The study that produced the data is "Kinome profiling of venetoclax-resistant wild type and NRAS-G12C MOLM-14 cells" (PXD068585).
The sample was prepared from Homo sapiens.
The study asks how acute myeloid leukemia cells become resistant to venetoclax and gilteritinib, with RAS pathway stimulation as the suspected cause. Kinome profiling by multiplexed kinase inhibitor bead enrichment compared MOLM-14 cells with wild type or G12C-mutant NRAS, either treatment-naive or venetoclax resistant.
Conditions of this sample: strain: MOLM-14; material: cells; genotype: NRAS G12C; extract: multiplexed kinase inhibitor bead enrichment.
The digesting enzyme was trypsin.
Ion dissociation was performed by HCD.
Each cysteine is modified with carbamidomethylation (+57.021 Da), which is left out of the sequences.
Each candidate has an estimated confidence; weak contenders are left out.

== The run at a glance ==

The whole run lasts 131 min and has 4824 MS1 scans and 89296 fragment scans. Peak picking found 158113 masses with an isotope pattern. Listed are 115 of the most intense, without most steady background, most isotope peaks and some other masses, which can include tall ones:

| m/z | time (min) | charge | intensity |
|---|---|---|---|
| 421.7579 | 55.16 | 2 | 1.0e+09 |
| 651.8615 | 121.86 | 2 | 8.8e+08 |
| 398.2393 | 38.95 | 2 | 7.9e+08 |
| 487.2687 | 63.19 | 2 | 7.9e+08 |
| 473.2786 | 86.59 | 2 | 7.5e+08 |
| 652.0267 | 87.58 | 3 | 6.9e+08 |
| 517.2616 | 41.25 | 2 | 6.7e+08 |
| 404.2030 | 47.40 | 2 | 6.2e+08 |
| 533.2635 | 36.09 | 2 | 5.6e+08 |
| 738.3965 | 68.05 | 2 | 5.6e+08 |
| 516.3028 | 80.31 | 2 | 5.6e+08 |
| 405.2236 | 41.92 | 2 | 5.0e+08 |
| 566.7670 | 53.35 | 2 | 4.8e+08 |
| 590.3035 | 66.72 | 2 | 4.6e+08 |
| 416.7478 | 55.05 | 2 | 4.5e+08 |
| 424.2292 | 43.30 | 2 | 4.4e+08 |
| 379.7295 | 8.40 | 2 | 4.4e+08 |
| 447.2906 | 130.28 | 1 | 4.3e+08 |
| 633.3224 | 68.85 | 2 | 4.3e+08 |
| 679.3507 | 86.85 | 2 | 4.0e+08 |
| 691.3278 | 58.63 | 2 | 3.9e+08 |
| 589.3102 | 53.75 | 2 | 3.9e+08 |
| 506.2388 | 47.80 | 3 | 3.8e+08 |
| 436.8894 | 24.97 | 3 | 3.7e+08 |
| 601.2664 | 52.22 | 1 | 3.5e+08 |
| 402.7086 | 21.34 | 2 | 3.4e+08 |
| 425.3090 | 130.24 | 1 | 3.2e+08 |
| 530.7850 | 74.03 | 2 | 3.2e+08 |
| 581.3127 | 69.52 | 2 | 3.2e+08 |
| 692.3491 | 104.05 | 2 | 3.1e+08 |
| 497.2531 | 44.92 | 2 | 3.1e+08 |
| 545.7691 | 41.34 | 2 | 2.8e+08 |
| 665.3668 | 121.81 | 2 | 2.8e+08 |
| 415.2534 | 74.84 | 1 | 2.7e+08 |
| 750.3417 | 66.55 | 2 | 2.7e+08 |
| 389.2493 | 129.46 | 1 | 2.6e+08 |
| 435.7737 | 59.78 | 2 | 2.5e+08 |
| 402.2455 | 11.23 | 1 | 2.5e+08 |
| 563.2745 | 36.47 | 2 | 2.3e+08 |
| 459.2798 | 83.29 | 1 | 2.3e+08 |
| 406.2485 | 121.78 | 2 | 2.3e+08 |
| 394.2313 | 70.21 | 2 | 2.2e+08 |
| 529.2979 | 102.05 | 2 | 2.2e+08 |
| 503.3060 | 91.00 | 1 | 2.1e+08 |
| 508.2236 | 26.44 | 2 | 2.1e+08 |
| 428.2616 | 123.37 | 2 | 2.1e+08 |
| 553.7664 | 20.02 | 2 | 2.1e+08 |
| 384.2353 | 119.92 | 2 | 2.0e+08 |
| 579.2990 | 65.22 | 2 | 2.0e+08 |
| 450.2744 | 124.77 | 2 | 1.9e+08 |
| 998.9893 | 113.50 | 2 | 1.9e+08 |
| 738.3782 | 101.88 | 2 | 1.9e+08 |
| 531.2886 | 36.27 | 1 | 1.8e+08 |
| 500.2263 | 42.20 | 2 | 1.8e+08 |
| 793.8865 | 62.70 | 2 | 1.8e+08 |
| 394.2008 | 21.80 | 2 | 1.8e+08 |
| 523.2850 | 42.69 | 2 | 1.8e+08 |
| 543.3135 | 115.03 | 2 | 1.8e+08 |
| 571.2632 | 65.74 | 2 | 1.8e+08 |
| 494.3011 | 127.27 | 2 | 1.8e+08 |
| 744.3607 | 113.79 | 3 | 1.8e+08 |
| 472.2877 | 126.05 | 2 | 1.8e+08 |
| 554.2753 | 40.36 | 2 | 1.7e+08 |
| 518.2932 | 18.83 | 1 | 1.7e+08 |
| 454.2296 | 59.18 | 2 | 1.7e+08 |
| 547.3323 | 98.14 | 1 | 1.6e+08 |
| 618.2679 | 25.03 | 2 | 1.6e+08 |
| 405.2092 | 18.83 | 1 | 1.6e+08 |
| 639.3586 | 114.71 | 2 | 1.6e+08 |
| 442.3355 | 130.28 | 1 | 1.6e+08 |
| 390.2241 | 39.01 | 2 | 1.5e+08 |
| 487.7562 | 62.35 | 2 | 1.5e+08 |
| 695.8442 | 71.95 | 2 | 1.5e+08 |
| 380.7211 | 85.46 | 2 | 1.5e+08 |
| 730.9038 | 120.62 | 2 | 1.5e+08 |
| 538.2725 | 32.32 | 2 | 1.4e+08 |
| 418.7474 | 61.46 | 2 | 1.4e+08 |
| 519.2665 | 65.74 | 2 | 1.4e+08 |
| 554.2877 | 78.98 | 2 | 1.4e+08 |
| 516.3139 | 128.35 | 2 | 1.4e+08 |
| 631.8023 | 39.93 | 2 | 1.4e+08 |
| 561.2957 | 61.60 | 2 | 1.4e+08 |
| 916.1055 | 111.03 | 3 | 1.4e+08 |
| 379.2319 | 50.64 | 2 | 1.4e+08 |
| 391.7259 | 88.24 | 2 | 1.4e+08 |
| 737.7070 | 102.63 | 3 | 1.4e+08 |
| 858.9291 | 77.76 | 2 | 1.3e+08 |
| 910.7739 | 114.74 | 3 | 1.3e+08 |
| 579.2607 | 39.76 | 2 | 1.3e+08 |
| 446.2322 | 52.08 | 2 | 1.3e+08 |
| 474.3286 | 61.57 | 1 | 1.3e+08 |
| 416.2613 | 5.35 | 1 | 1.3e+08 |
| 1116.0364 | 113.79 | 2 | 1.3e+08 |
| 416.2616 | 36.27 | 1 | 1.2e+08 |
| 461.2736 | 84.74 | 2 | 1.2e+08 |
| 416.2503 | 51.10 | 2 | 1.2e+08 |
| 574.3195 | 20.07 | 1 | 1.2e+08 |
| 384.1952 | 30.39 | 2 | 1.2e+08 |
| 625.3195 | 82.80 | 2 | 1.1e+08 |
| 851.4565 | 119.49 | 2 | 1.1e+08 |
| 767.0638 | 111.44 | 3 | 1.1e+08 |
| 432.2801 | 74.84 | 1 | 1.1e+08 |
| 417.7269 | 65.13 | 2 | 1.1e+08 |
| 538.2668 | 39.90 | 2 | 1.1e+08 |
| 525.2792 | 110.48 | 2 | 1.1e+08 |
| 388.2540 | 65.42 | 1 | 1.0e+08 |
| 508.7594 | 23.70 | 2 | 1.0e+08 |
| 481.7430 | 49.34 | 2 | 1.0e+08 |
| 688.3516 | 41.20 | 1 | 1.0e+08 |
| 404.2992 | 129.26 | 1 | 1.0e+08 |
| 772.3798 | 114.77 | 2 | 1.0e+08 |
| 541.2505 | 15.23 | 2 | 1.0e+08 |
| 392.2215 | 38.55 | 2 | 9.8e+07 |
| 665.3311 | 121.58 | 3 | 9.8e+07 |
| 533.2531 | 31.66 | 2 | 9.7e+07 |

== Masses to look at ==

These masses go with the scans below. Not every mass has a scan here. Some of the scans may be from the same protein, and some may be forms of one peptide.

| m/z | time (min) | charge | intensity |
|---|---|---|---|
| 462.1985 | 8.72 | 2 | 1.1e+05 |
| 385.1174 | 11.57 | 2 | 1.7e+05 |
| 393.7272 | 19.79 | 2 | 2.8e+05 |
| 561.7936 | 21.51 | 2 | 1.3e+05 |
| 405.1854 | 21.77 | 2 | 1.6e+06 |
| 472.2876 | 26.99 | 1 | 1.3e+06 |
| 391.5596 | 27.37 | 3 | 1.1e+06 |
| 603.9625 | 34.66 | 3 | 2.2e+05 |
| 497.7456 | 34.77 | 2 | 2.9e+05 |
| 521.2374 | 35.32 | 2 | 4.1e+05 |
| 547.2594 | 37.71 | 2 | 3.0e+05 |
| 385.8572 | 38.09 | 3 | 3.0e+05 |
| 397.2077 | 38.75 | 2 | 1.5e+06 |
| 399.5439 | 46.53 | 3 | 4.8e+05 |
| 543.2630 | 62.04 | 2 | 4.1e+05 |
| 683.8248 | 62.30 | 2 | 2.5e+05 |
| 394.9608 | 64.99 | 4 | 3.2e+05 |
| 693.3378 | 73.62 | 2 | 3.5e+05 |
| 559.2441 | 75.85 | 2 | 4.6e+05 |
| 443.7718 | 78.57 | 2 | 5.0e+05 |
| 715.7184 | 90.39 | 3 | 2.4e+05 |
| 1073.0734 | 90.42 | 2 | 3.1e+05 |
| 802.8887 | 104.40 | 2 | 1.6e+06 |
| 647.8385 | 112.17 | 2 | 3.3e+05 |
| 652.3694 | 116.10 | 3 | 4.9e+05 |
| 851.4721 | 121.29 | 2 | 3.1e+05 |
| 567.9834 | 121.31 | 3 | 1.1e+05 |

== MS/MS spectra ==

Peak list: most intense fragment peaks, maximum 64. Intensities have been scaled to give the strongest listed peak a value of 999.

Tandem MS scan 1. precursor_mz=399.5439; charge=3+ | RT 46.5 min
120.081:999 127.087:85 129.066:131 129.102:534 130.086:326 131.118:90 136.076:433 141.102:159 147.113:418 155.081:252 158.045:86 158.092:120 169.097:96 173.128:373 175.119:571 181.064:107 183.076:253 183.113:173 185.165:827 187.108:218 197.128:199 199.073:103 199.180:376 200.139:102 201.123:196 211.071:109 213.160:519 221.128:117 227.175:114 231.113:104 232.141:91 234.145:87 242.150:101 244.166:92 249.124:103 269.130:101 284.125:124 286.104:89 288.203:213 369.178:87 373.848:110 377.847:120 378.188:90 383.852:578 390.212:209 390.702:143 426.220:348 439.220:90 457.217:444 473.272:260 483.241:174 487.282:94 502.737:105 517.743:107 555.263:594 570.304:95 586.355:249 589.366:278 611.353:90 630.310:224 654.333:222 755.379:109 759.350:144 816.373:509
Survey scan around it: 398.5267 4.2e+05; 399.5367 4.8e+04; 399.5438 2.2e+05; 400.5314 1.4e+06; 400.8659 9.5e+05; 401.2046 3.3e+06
Ion assignments: imm. F 120.081, y1-NH3 158.092, y1 175.119, a2 185.165, b2 213.160, int. PGE 284.125, y3 426.220, y8^2 457.217, y4 483.241, y5 630.310, y6 759.350, y7 816.373
Best candidate: VLAPGEFGNHR
ID confidence: almost certain
From: BMP-2-inducible protein kinase (BMP2K, Q9NSY1)

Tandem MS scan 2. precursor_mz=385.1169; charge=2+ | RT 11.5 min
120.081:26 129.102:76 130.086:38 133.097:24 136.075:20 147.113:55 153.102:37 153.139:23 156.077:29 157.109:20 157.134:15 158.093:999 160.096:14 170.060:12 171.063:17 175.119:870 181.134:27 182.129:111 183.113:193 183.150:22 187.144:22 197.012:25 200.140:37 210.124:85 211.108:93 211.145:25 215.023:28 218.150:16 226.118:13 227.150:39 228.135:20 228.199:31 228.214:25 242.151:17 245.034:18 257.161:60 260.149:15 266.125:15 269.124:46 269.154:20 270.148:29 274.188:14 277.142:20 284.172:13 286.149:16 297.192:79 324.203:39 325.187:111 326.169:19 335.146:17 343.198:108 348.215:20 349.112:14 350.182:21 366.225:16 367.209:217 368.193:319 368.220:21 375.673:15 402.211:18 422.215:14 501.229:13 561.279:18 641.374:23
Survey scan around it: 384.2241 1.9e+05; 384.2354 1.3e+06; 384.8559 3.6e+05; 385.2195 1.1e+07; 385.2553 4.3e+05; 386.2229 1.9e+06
Ion assignments: -
Best candidate: no peptide assigned

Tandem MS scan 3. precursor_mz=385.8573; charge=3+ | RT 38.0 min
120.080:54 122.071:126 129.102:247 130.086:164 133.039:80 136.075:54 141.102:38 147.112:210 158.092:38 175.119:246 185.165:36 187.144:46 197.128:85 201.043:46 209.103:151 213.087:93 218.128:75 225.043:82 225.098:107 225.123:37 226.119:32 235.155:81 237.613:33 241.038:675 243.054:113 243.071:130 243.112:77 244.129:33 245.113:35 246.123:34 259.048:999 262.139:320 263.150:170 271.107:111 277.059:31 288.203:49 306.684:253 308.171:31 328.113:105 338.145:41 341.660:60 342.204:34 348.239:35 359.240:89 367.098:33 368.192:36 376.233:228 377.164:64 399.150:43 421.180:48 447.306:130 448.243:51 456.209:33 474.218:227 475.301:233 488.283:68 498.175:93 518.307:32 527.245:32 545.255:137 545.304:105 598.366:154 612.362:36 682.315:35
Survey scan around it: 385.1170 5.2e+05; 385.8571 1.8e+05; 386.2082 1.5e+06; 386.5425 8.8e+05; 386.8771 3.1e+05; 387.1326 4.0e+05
Ion assignments: y1-NH3 158.092, y1 175.119, b2 209.103, y2 288.203, b3 338.145, y3 359.240, y4 488.283, b4 498.175, y5 545.304
Best candidate: AHECLGEALR
ID confidence: highly likely
From: Rho GTPase-activating protein 45 (ARHGAP45, Q92619)

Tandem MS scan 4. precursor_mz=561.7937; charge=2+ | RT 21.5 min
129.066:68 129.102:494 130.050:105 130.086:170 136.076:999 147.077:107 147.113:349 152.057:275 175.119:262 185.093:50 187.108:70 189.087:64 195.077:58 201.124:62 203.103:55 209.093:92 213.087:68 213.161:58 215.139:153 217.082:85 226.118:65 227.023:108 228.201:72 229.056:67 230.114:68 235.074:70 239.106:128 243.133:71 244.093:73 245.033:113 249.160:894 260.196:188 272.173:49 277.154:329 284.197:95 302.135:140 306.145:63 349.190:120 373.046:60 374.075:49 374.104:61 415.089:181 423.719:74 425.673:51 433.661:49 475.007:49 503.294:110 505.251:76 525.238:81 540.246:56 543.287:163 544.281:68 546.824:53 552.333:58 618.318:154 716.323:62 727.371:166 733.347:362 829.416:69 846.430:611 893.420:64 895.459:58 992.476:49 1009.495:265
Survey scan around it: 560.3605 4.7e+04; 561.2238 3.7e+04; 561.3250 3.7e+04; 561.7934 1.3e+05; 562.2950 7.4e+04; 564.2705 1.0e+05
Ion assignments: y1-H2O 129.102, y1-NH3 130.086, imm. Y 136.076, y1 147.113, a2 249.160, b2 277.154, y7^2 423.719, y4 503.294, y8^2 505.251, y5 618.318, b6-H2O 716.323, y6 733.347, y7 846.430, y8-NH3 992.476, y8 1009.495
Best candidate: IYIDDNNKK
ID confidence: almost certain
From: Phosphatidylinositol 5-phosphate 4-kinase type-2 alpha (PIP4K2A, P48426)

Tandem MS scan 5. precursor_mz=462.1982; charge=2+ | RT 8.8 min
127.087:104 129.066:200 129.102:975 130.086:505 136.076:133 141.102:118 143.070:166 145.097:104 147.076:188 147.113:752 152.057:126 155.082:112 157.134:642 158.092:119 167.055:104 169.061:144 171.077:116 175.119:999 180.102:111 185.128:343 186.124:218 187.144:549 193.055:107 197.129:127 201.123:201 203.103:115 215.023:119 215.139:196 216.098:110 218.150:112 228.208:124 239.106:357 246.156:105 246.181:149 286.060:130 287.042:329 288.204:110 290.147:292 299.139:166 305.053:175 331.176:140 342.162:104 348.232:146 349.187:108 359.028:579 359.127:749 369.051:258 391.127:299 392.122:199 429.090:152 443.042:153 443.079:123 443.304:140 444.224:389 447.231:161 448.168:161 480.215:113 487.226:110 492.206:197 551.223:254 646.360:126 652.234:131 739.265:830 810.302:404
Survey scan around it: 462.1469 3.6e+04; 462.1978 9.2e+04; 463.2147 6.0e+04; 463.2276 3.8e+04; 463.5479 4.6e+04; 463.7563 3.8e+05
Ion assignments: a2 157.134, y1-NH3 158.092, y1 175.119, b2 185.128, y2 290.147, y4 492.206, y5 652.234, y6 739.265, y7 810.302
Best candidate: LASCSDDR
ID confidence: almost certain
From: Probable cytosolic iron-sulfur protein assembly protein CIAO1 (CIAO1, O76071)

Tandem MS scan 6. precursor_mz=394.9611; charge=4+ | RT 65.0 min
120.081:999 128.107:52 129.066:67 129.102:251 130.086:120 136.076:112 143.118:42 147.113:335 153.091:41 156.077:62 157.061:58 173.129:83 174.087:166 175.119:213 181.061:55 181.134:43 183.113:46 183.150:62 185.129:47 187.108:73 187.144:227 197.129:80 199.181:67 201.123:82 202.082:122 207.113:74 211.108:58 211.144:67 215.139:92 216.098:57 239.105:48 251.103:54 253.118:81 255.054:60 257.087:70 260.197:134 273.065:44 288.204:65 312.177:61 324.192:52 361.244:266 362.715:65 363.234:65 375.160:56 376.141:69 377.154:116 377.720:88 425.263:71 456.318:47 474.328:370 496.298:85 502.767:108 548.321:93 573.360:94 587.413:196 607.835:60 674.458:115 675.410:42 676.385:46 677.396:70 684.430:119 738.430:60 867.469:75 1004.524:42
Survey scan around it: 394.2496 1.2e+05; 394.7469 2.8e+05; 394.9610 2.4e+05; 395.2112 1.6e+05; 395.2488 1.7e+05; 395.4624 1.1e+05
Ion assignments: imm. F 120.081, y1 175.119, a2 207.113, y2 312.177, y3 425.263, y4 496.298, y8^2 502.767, y10^2 607.835, y6 738.430, y7 867.469, y8 1004.524
Best candidate: FSQPLHEEIALHR
ID confidence: almost certain
From: Mitogen-activated protein kinase kinase kinase 6 (MAP3K6, O95382)

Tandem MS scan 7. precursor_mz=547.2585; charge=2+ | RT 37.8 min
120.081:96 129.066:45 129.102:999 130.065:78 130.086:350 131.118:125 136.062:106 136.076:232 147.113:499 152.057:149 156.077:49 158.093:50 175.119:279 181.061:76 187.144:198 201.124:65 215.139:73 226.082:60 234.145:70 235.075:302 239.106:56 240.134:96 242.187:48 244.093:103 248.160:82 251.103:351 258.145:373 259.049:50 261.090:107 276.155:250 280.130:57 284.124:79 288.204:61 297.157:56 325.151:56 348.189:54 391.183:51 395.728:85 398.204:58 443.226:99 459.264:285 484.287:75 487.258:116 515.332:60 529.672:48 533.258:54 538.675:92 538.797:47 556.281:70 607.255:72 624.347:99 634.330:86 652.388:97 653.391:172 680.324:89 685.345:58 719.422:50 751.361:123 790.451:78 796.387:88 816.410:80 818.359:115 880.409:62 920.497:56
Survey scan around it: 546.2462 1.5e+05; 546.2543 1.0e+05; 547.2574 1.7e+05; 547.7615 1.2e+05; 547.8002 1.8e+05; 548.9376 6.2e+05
Ion assignments: imm. F 120.081, y1-H2O 129.102, y1-NH3 130.086, y1 147.113, b2-H2O 226.082, b2 244.093, y2-H2O 258.145, y2 276.155, b3-H2O 325.151, y4 533.258, y5 680.324, y6 751.361, b7 818.359
Best candidate: ENVAFEQEK
ID confidence: more likely than not
From: Serine beta-lactamase-like protein LACTB, mitochondrial (LACTB, P83111), if the peptide is right

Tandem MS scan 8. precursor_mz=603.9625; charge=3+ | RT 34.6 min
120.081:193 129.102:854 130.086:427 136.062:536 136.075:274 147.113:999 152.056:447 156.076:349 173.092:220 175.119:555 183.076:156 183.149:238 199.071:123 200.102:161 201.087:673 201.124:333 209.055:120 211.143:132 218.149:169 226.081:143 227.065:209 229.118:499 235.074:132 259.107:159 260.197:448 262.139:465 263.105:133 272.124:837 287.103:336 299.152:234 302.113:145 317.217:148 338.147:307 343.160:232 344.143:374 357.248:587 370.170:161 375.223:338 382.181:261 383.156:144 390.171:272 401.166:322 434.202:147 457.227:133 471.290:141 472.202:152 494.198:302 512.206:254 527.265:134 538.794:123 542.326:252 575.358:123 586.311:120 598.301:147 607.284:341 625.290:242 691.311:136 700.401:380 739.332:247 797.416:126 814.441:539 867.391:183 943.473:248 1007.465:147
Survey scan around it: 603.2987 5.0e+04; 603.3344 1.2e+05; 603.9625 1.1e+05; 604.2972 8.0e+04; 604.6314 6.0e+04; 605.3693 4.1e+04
Ion assignments: y1-H2O 129.102, y1-NH3 130.086, y1 147.113, a2 173.092, b2-H2O 183.076, int. PI-CO 183.149, b2 201.087, int. SI 201.124, int. PI 211.143, y2 260.197, b3 338.147, y3 357.248, b7^2 370.170, b8^2 434.202, y4 471.290, b5-H2O 494.198, b5 512.206, y10-H2O^2 527.265, y5 542.326, b6-H2O 607.284, b6 625.290, y7 700.401, b7 739.332, y8-NH3 797.416, y8 814.441, b8 867.391, y9 943.473
Best candidate: AEHSSINQENGTANPIK
ID confidence: almost certain
From: BMP-2-inducible protein kinase (BMP2K, Q9NSY1)

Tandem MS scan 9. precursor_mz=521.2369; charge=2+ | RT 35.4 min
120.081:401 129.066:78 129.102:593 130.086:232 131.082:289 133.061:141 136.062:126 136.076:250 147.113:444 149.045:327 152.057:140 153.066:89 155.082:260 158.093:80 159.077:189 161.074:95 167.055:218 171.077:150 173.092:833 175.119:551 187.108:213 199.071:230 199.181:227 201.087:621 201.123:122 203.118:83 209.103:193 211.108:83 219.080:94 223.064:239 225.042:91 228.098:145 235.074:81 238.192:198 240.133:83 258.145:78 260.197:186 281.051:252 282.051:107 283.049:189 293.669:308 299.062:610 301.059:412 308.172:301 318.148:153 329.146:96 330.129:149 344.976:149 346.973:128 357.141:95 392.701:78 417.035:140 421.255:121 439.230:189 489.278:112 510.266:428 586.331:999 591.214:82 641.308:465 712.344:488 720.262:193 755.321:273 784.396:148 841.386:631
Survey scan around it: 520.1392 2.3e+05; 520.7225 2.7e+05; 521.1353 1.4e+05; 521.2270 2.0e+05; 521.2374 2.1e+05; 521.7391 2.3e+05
Ion assignments: imm. Y 136.076, y1-NH3 158.093, a2 173.092, y1 175.119, b2 201.087, b3 330.129, y3 439.230, y4 510.266, y5 641.308, y6 712.344, y7 841.386
Best candidate: AEEAMATYR
ID confidence: almost certain
From: Rho GTPase-activating protein 45 (ARHGAP45, Q92619)

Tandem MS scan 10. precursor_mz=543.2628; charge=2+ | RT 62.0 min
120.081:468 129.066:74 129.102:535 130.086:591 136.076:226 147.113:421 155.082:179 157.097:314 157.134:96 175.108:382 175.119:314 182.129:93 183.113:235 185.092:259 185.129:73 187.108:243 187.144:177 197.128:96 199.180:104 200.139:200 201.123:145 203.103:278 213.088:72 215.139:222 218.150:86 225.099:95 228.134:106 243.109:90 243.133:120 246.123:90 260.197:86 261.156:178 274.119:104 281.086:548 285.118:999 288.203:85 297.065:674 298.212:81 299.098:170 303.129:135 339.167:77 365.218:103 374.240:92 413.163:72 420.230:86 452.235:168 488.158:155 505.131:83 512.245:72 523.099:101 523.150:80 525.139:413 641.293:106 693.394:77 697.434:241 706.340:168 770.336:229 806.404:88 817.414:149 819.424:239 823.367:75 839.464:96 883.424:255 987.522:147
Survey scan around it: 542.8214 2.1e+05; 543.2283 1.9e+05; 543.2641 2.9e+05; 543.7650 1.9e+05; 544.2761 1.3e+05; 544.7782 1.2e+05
Ion assignments: imm. F 120.081, y1-H2O 129.102, y1-NH3 130.086, y1 147.113, a2 175.108, b2-H2O 185.092, y2-H2O 200.139, y2-NH3 201.123, b2 203.103, y2 218.150, y3 365.218, y5 641.293, y6-CH4SO 706.340, y6 770.336, y7-CH4SO 819.424, y7 883.424
Best candidate: TTLEM(ox)EFAK
ID confidence: almost certain
From: Rho GTPase-activating protein 45 (ARHGAP45, Q92619)

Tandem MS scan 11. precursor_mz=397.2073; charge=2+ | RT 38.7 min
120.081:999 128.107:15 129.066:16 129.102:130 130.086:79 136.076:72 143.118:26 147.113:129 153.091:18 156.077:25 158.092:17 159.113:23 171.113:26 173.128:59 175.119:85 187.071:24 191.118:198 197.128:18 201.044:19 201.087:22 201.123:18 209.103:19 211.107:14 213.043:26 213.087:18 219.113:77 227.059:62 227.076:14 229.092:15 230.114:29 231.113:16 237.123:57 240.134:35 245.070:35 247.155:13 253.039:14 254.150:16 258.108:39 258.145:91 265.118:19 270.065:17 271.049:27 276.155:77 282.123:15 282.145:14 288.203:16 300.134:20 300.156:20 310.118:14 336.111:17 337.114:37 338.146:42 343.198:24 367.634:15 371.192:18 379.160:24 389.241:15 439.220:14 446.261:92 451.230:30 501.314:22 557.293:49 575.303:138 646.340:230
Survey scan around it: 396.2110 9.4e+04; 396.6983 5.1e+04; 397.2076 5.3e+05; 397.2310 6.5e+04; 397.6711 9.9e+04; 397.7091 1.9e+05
Ion assignments: imm. F 120.081, y1-H2O 129.102, y1-NH3 130.086, int. GL-CO 143.118, y1 147.113, int. GL 171.113, int. EG 187.071, a2 191.118, int. AE 201.087, b2 219.113, int. AEG 258.108, y2-H2O 258.145, y2 276.155, int. EGL-H2O 282.145, int. EGL 300.156, int. AEGL 371.192, y3 389.241, y4 446.261, y5-H2O 557.293, y5 575.303, y6 646.340
Best candidate: FAEGLEK
ID confidence: almost certain
From: Rho GTPase-activating protein 45 (ARHGAP45, Q92619)

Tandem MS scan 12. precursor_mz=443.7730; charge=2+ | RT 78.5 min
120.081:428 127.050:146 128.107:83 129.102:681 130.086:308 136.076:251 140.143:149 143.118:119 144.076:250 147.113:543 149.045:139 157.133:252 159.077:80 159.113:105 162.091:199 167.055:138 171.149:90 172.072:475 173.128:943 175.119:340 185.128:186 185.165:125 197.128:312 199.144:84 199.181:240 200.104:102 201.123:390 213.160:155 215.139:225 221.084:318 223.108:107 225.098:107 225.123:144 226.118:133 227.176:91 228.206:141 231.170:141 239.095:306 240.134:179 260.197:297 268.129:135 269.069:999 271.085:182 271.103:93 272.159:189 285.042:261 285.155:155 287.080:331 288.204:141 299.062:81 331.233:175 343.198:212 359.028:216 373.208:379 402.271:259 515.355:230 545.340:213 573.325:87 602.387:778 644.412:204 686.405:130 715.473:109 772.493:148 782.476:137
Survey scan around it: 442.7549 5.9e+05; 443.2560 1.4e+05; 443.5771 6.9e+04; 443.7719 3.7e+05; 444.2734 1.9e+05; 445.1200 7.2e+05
Ion assignments: y1-H2O 129.102, y1-NH3 130.086, a2 144.076, y1 147.113, b2 172.072, y2 260.197, b3-NH3 268.129, int. SLA 272.159, b3 285.155, y3 331.233, int. SLAA 343.198, y4 402.271, y5 515.355, y6 602.387, y7 715.473, y8 772.493
Best candidate: NGLSLAALK
ID confidence: almost certain
From: Histone H1.5 (H1-5, P16401)

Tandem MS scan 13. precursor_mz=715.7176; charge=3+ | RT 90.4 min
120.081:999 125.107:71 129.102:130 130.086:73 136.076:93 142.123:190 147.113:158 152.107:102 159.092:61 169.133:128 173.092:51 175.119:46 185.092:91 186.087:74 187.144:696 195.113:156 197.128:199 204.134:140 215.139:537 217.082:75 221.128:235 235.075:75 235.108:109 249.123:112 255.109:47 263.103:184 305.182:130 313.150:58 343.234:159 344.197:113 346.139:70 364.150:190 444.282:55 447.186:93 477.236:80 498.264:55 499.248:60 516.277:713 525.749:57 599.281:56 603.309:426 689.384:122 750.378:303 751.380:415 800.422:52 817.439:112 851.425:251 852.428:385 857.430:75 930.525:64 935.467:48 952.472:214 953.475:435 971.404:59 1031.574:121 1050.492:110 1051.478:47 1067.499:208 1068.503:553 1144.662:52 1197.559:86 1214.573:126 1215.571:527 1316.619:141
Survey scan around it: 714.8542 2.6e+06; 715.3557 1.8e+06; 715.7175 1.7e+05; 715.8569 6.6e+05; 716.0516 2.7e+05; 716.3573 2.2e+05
Ion assignments: y1-H2O 129.102, y1-NH3 130.086, y1 147.113, b2 186.087, b3-H2O 255.109, y3 343.234, y4 444.282, b7-H2O 599.281, y7 689.384, y8-NH3 800.422, y8 817.439, y9 930.525, y10 1031.574, y11 1144.662
Best candidate: ANSATTATPSVLTIQSSATPVK
ID confidence: highly likely
From: BMP-2-inducible protein kinase (BMP2K, Q9NSY1)
Probably co-isolated: LTFDTTFSPNTGK/2 at m/z 714.85, with y2 204.134, b2 215.139, y3 305.182, b4 477.236, y5 516.277, y6 603.309, y7 750.378, y8 851.425, y9 952.472, y10 1067.499, y11 1214.573

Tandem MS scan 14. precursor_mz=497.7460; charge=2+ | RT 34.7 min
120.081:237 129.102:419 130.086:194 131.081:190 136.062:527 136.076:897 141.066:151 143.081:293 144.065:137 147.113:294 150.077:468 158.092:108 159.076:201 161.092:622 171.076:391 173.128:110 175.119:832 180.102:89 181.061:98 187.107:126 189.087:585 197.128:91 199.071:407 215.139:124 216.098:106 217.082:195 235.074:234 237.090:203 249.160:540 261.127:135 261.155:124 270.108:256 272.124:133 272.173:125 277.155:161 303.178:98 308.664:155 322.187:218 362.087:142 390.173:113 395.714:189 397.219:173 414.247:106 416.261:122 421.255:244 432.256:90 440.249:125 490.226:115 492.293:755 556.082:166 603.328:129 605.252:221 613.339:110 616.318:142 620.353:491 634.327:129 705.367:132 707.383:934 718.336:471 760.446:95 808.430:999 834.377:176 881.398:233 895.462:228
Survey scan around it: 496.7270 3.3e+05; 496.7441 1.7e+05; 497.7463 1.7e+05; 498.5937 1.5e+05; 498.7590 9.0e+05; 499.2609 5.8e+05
Relative to scan 4, this peptide measures about 128.10 Da lighter. Recurring here: that scan's b2 and y1. Shifted by that mass: scan 4's y5 to 490.226 (y4 here), y6 to 605.252 (y5 here), y7 to 718.336 (y6 here), y8 to 881.398 (y7 here).
Ion assignments: y1-H2O 129.102, y1-NH3 130.086, imm. Y 136.076, y1 147.113, a2 249.160, y2 261.155, b2 277.155, y4 490.226, y5 605.252, y6 718.336, y7 881.398
Best candidate: IYIDDNNK
ID confidence: almost certain
From: Phosphatidylinositol 5-phosphate 4-kinase type-2 alpha (PIP4K2A, P48426)

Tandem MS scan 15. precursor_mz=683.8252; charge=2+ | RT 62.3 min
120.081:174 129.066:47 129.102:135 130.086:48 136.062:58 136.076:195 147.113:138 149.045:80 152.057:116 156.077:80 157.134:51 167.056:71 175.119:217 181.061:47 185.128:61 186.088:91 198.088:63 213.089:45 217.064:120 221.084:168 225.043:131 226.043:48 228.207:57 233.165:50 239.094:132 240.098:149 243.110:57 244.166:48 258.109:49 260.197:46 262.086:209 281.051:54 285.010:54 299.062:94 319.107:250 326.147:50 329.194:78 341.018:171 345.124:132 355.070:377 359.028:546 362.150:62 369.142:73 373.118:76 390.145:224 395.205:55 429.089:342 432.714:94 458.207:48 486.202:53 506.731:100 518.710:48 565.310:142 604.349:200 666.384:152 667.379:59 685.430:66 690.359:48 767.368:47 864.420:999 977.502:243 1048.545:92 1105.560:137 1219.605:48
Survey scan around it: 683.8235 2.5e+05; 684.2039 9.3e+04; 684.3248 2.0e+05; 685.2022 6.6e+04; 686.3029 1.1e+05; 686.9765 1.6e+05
Ion assignments: imm. Y 136.076, y1 175.119, b2-CH4SO 198.088, int. NGA 243.110, b2 262.086, b3 319.107, b4-CH4SO 326.147, a4 362.150, b4-NH3 373.118, b4 390.145, y3 395.205, y8^2 432.714, b5-NH3 486.202, y5 565.310, y7 767.368, y8 864.420, y9 977.502, y10 1048.545, y11 1105.560, y12 1219.605
Best candidate: M(ox)NGALPSDAVGYR
ID confidence: almost certain
From: Sodium-coupled neutral amino acid transporter 5 (SLC38A5, Q8WUX1)

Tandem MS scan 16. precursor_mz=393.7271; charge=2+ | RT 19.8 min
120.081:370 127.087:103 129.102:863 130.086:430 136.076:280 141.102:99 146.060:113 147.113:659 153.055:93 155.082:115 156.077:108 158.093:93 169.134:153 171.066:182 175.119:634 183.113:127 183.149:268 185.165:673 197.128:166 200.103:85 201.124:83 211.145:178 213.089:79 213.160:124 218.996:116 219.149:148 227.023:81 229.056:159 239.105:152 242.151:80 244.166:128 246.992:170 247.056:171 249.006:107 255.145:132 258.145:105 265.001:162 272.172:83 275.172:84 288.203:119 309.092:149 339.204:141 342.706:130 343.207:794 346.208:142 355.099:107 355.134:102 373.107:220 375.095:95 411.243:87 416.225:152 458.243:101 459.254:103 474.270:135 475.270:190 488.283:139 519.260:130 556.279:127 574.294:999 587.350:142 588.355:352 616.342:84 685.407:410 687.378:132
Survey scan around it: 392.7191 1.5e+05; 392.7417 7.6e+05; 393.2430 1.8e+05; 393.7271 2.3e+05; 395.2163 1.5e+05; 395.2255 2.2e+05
Ion assignments: y1-H2O 129.102, y1-NH3 130.086, y1 147.113, y2-NH3 201.124, b2 242.151, y4 346.208, y6 474.270, y8 616.342
Best candidate: (ac)-KAAGAGAAK
ID confidence: less likely
From: Histone H1.5 (H1-5, P16401), if the peptide is right

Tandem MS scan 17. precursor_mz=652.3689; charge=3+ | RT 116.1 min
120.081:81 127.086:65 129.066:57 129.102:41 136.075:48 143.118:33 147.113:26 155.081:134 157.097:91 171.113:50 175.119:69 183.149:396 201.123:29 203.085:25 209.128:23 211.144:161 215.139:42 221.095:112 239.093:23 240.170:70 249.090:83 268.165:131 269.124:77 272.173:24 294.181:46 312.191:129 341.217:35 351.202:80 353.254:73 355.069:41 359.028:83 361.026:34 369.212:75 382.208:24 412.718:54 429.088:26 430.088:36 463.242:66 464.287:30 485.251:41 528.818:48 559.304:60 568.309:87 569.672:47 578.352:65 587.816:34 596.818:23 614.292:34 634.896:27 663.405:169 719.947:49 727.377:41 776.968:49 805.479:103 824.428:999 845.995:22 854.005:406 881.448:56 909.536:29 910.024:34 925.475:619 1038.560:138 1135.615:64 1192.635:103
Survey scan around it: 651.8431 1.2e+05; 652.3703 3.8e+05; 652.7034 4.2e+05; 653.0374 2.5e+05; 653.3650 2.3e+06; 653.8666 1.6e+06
Ion assignments: imm. F 120.081, y1 175.119, a2 221.095, b2 249.090, int. PGN 269.124, y2 272.173, int. PTL-H2O 294.181, int. PTL 312.191, int. GPTL 369.212, int. PGNL 382.208, y9^2 528.818, y16^3 569.672, y10^2 578.352, y11^2 634.896, y12^2 663.405, y13^2 719.947, y14^2 776.968, y15^2 805.479, y16^2 854.005, b9-H2O 881.448
Best candidate: M(ox)TPGNLGIVFGPTLLRPR
ID confidence: almost certain
From: Rho GTPase-activating protein 45 (ARHGAP45, Q92619)

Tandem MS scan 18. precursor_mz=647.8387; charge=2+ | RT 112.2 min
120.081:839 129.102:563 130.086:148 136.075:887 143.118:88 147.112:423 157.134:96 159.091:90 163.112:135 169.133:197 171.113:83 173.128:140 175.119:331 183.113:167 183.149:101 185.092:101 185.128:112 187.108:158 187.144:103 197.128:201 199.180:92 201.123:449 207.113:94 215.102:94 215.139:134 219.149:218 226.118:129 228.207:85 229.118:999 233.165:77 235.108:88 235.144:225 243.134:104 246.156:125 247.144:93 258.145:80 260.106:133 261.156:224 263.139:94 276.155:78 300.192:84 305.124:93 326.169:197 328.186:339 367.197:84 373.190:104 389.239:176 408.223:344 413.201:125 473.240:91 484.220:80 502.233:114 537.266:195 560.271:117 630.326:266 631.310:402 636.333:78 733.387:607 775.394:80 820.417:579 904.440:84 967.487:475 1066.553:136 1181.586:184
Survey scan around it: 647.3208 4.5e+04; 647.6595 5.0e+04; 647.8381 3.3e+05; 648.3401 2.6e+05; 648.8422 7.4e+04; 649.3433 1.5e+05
Ion assignments: imm. F 120.081, y1-H2O 129.102, y1-NH3 130.086, y1 147.112, int. PV-CO 169.133, int. SP 185.092, int. DV-CO 187.108, int. PV 197.128, a2 201.123, int. FS-CO 207.113, int. DV 215.102, int. VF-CO 219.149, b2 229.118, int. FS 235.108, int. VF 247.144, y2 261.156, a3 300.192, int. PVE 326.169, b3 328.186, y6^2 367.197, y3 408.223, int. SPVE 413.201, int. PVEF 473.240, y4 537.266, y5 636.333, y6 733.387, y7 820.417, y8 967.487, y9 1066.553, y10 1181.586
Best candidate: IDVFSPVEFNK
ID confidence: almost certain
From: Vacuolar protein sorting-associated protein 51 homolog (VPS51, Q9UID3)

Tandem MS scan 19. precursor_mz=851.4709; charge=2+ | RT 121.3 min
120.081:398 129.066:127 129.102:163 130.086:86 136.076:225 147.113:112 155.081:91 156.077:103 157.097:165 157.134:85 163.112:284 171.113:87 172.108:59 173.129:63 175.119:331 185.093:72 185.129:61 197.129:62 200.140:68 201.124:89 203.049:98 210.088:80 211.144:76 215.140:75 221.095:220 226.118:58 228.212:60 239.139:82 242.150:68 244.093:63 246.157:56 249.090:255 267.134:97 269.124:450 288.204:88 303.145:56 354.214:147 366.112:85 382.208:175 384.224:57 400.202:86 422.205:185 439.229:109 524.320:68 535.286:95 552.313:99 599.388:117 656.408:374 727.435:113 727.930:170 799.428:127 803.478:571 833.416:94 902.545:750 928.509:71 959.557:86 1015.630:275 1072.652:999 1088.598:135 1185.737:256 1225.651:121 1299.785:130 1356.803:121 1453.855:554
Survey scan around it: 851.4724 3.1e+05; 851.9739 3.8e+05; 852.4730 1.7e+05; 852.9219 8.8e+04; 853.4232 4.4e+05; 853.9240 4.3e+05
Against scan 17, this peptide measures about 253.16 Da lighter. Shared peaks include scan 17's b2 and y1. Moved by the same mass, divided by the ion's charge: that scan's y16^2 to 727.435 (y14^2 here).
Ion assignments: imm. F 120.081, int. PG 155.081, int. LG 171.113, y1 175.119, b2-CH4SO 185.093, int. TL-H2O 197.129, int. TL 215.140, a2 221.095, b2 249.090, int. PGN 269.124, y2 288.204, int. PGNL 382.208, int. PGNLG 439.229, int. PGNLGI 552.313, y5 599.388, y6 656.408, y14^2 727.435, y14^2 isotope 727.930, y7 803.478, y8 902.545, y9 1015.630, y10 1072.652, y11 1185.737, y12 1299.785, y13 1356.803, y14 1453.855
Best candidate: M(ox)TPGNLGIVFGPTLLR
ID confidence: almost certain
From: Rho GTPase-activating protein 45 (ARHGAP45, Q92619)

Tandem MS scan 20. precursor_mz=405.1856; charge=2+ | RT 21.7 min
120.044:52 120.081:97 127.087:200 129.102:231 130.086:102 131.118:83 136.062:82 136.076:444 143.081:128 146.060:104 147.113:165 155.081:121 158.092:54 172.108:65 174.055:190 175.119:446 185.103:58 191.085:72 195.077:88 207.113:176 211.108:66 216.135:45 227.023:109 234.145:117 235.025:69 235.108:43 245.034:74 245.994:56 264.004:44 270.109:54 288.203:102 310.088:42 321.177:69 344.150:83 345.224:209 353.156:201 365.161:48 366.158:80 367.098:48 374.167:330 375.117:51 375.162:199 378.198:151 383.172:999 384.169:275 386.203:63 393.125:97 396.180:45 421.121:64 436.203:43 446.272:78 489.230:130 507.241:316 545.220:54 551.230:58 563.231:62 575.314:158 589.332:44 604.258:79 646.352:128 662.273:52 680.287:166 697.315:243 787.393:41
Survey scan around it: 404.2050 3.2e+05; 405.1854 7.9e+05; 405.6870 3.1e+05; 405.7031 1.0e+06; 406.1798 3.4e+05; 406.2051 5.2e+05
Ion assignments: y1-H2O 129.102, y1-NH3 130.086, y1 147.113, a2 172.108, y2-H2O 216.135, y2 234.145, b3-NH3 270.109, y3 321.177, b4 374.167, precursor-H2O^2 396.180, y4 436.203
Best candidate: AQSSDSSK
ID confidence: highly likely
From: Vacuolar protein sorting-associated protein 51 homolog (VPS51, Q9UID3)

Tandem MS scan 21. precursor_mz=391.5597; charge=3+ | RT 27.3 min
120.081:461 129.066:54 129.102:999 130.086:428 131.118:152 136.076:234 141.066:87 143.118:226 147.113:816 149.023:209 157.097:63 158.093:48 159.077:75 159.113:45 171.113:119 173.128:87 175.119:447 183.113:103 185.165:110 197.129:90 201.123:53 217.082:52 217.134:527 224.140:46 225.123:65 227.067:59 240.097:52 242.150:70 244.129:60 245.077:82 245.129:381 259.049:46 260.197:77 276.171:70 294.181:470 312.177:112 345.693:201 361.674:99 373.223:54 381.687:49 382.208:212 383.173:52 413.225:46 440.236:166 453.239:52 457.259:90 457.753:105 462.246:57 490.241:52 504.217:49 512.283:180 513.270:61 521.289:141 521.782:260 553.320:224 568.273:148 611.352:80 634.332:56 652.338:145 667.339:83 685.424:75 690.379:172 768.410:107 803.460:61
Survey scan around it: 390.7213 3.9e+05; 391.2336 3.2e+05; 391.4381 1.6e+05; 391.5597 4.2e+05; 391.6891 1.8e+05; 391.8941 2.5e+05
Ion assignments: y1-NH3 158.093, y1 175.119, b2-H2O 224.140, b2-NH3 225.123, b2 242.150, y2 312.177, y5^2 345.693, y3 440.236, y7-NH3^2 457.753, y8-NH3^2 521.782, y4 553.320, y5 690.379, y6 803.460
Best candidate: LQQLHLQHR
ID confidence: almost certain
From: BMP-2-inducible protein kinase (BMP2K, Q9NSY1)

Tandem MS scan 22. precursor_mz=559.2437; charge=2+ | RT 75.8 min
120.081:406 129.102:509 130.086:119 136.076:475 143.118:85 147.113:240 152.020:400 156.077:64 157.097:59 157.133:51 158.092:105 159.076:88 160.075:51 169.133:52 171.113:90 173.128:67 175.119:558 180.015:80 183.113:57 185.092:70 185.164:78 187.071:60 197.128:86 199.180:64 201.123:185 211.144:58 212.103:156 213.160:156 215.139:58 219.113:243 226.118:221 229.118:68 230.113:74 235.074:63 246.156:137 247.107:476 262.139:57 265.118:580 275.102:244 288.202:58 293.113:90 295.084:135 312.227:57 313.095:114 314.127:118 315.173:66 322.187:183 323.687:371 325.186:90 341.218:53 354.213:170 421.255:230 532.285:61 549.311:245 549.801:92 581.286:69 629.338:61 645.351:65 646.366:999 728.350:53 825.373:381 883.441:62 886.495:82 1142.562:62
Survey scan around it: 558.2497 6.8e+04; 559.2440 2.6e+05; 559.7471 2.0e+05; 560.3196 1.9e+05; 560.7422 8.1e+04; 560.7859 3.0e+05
Ion assignments: imm. F 120.081, imm. Y 136.076, y1-NH3 158.092, y1 175.119, a2 265.118, b2-H2O 275.102, b2 293.113, y2 322.187, y3 421.255, y6 825.373
Best candidate: EYCPM(ox)VFR
ID confidence: highly likely
From: Phosphatidylinositol 5-phosphate 4-kinase type-2 alpha (PIP4K2A, P48426) (or a close relative)

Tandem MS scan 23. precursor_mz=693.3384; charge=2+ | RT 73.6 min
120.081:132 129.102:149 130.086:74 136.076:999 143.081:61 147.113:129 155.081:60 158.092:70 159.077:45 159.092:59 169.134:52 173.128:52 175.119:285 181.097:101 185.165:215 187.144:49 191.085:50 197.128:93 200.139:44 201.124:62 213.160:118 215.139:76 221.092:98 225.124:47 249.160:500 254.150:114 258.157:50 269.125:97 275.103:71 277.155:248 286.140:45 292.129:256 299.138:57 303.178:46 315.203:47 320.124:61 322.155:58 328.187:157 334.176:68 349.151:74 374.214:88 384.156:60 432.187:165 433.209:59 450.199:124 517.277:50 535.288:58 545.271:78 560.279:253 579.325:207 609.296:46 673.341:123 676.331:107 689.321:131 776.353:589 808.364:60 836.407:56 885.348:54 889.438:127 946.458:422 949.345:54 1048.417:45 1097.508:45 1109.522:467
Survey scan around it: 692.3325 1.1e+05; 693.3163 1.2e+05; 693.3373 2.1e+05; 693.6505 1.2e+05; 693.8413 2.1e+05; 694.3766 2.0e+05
Ion assignments: imm. Y 136.076, int. AA 143.081, y1-NH3 158.092, int. LS-CO 173.128, y1 175.119, int. LS 201.124, int. YG 221.092, a2 249.160, b2 277.155, y3 303.178, int. YGL 334.176, y4 374.214, int. YYG 384.156, y6 560.279, y7 689.321, y8 776.353, y9 889.438, y10 946.458, y11 1109.522
Best candidate: LYYGLSEGEAAGR
ID confidence: almost certain
From: Vacuolar protein sorting-associated protein 51 homolog (VPS51, Q9UID3)

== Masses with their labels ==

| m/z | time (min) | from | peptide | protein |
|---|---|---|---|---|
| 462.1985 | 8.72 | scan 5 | LASCSDDR | CIAO1 |
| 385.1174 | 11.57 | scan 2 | not assigned | - |
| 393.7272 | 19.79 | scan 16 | (ac)-KAAGAGAAK (only a guess) | H1-5, if the peptide is right |
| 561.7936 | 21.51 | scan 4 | IYIDDNNKK | PIP4K2A |
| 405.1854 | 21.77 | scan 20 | AQSSDSSK | VPS51 |
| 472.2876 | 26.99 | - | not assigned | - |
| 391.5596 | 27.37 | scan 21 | LQQLHLQHR | BMP2K |
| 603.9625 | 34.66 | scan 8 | AEHSSINQENGTANPIK | BMP2K |
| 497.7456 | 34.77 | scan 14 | IYIDDNNK | PIP4K2A |
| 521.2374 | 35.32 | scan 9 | AEEAMATYR | ARHGAP45 |
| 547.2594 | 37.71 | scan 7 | ENVAFEQEK (uncertain) | LACTB, if the peptide is right |
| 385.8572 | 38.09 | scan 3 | AHECLGEALR | ARHGAP45 |
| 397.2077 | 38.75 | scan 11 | FAEGLEK | ARHGAP45 |
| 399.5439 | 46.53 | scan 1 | VLAPGEFGNHR | BMP2K |
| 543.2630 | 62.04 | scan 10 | TTLEM(ox)EFAK | ARHGAP45 |
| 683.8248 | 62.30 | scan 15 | M(ox)NGALPSDAVGYR | SLC38A5 |
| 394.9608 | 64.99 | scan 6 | FSQPLHEEIALHR | MAP3K6 |
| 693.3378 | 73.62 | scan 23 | LYYGLSEGEAAGR | VPS51 |
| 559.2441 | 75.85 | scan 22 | EYCPM(ox)VFR | PIP4K2A (or a close relative) |
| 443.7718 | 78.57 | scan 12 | NGLSLAALK | H1-5 |
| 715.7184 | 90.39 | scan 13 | ANSATTATPSVLTIQSSATPVK | BMP2K |
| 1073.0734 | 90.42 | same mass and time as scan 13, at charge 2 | ANSATTATPSVLTIQSSATPVK | BMP2K |
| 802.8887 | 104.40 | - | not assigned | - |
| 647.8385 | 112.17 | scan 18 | IDVFSPVEFNK | VPS51 |
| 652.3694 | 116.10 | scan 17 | M(ox)TPGNLGIVFGPTLLRPR | ARHGAP45 |
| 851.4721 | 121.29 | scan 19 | M(ox)TPGNLGIVFGPTLLR | ARHGAP45 |
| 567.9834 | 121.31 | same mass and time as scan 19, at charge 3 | M(ox)TPGNLGIVFGPTLLR | ARHGAP45 |

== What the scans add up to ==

- Scans 1, 8, 13 and 21: 4 peptides of BMP-2-inducible protein kinase (BMP2K, Q9NSY1). These scans cover residues 376-408, 448-456 and 694-710 of its 1161 residues.
- Scans 3, 9, 10, 11, 17 and 19: 6 peptides of Rho GTPase-activating protein 45 (ARHGAP45, Q92619). These scans cover residues 126-132, 150-159, 307-315, 459-467 and 925-942 of its 1136 residues.
- Scans 4, 14 and 22: 3 peptides of Phosphatidylinositol 5-phosphate 4-kinase type-2 alpha (PIP4K2A, P48426). These scans cover residues 92-99 and 245-253 of its 406 residues. 1 of the peptides could also come from a close relative.
- Scans 18, 20 and 23: 3 peptides of Vacuolar protein sorting-associated protein 51 homolog (VPS51, Q9UID3). These scans cover residues 39-51, 638-645 and 686-696 of its 782 residues.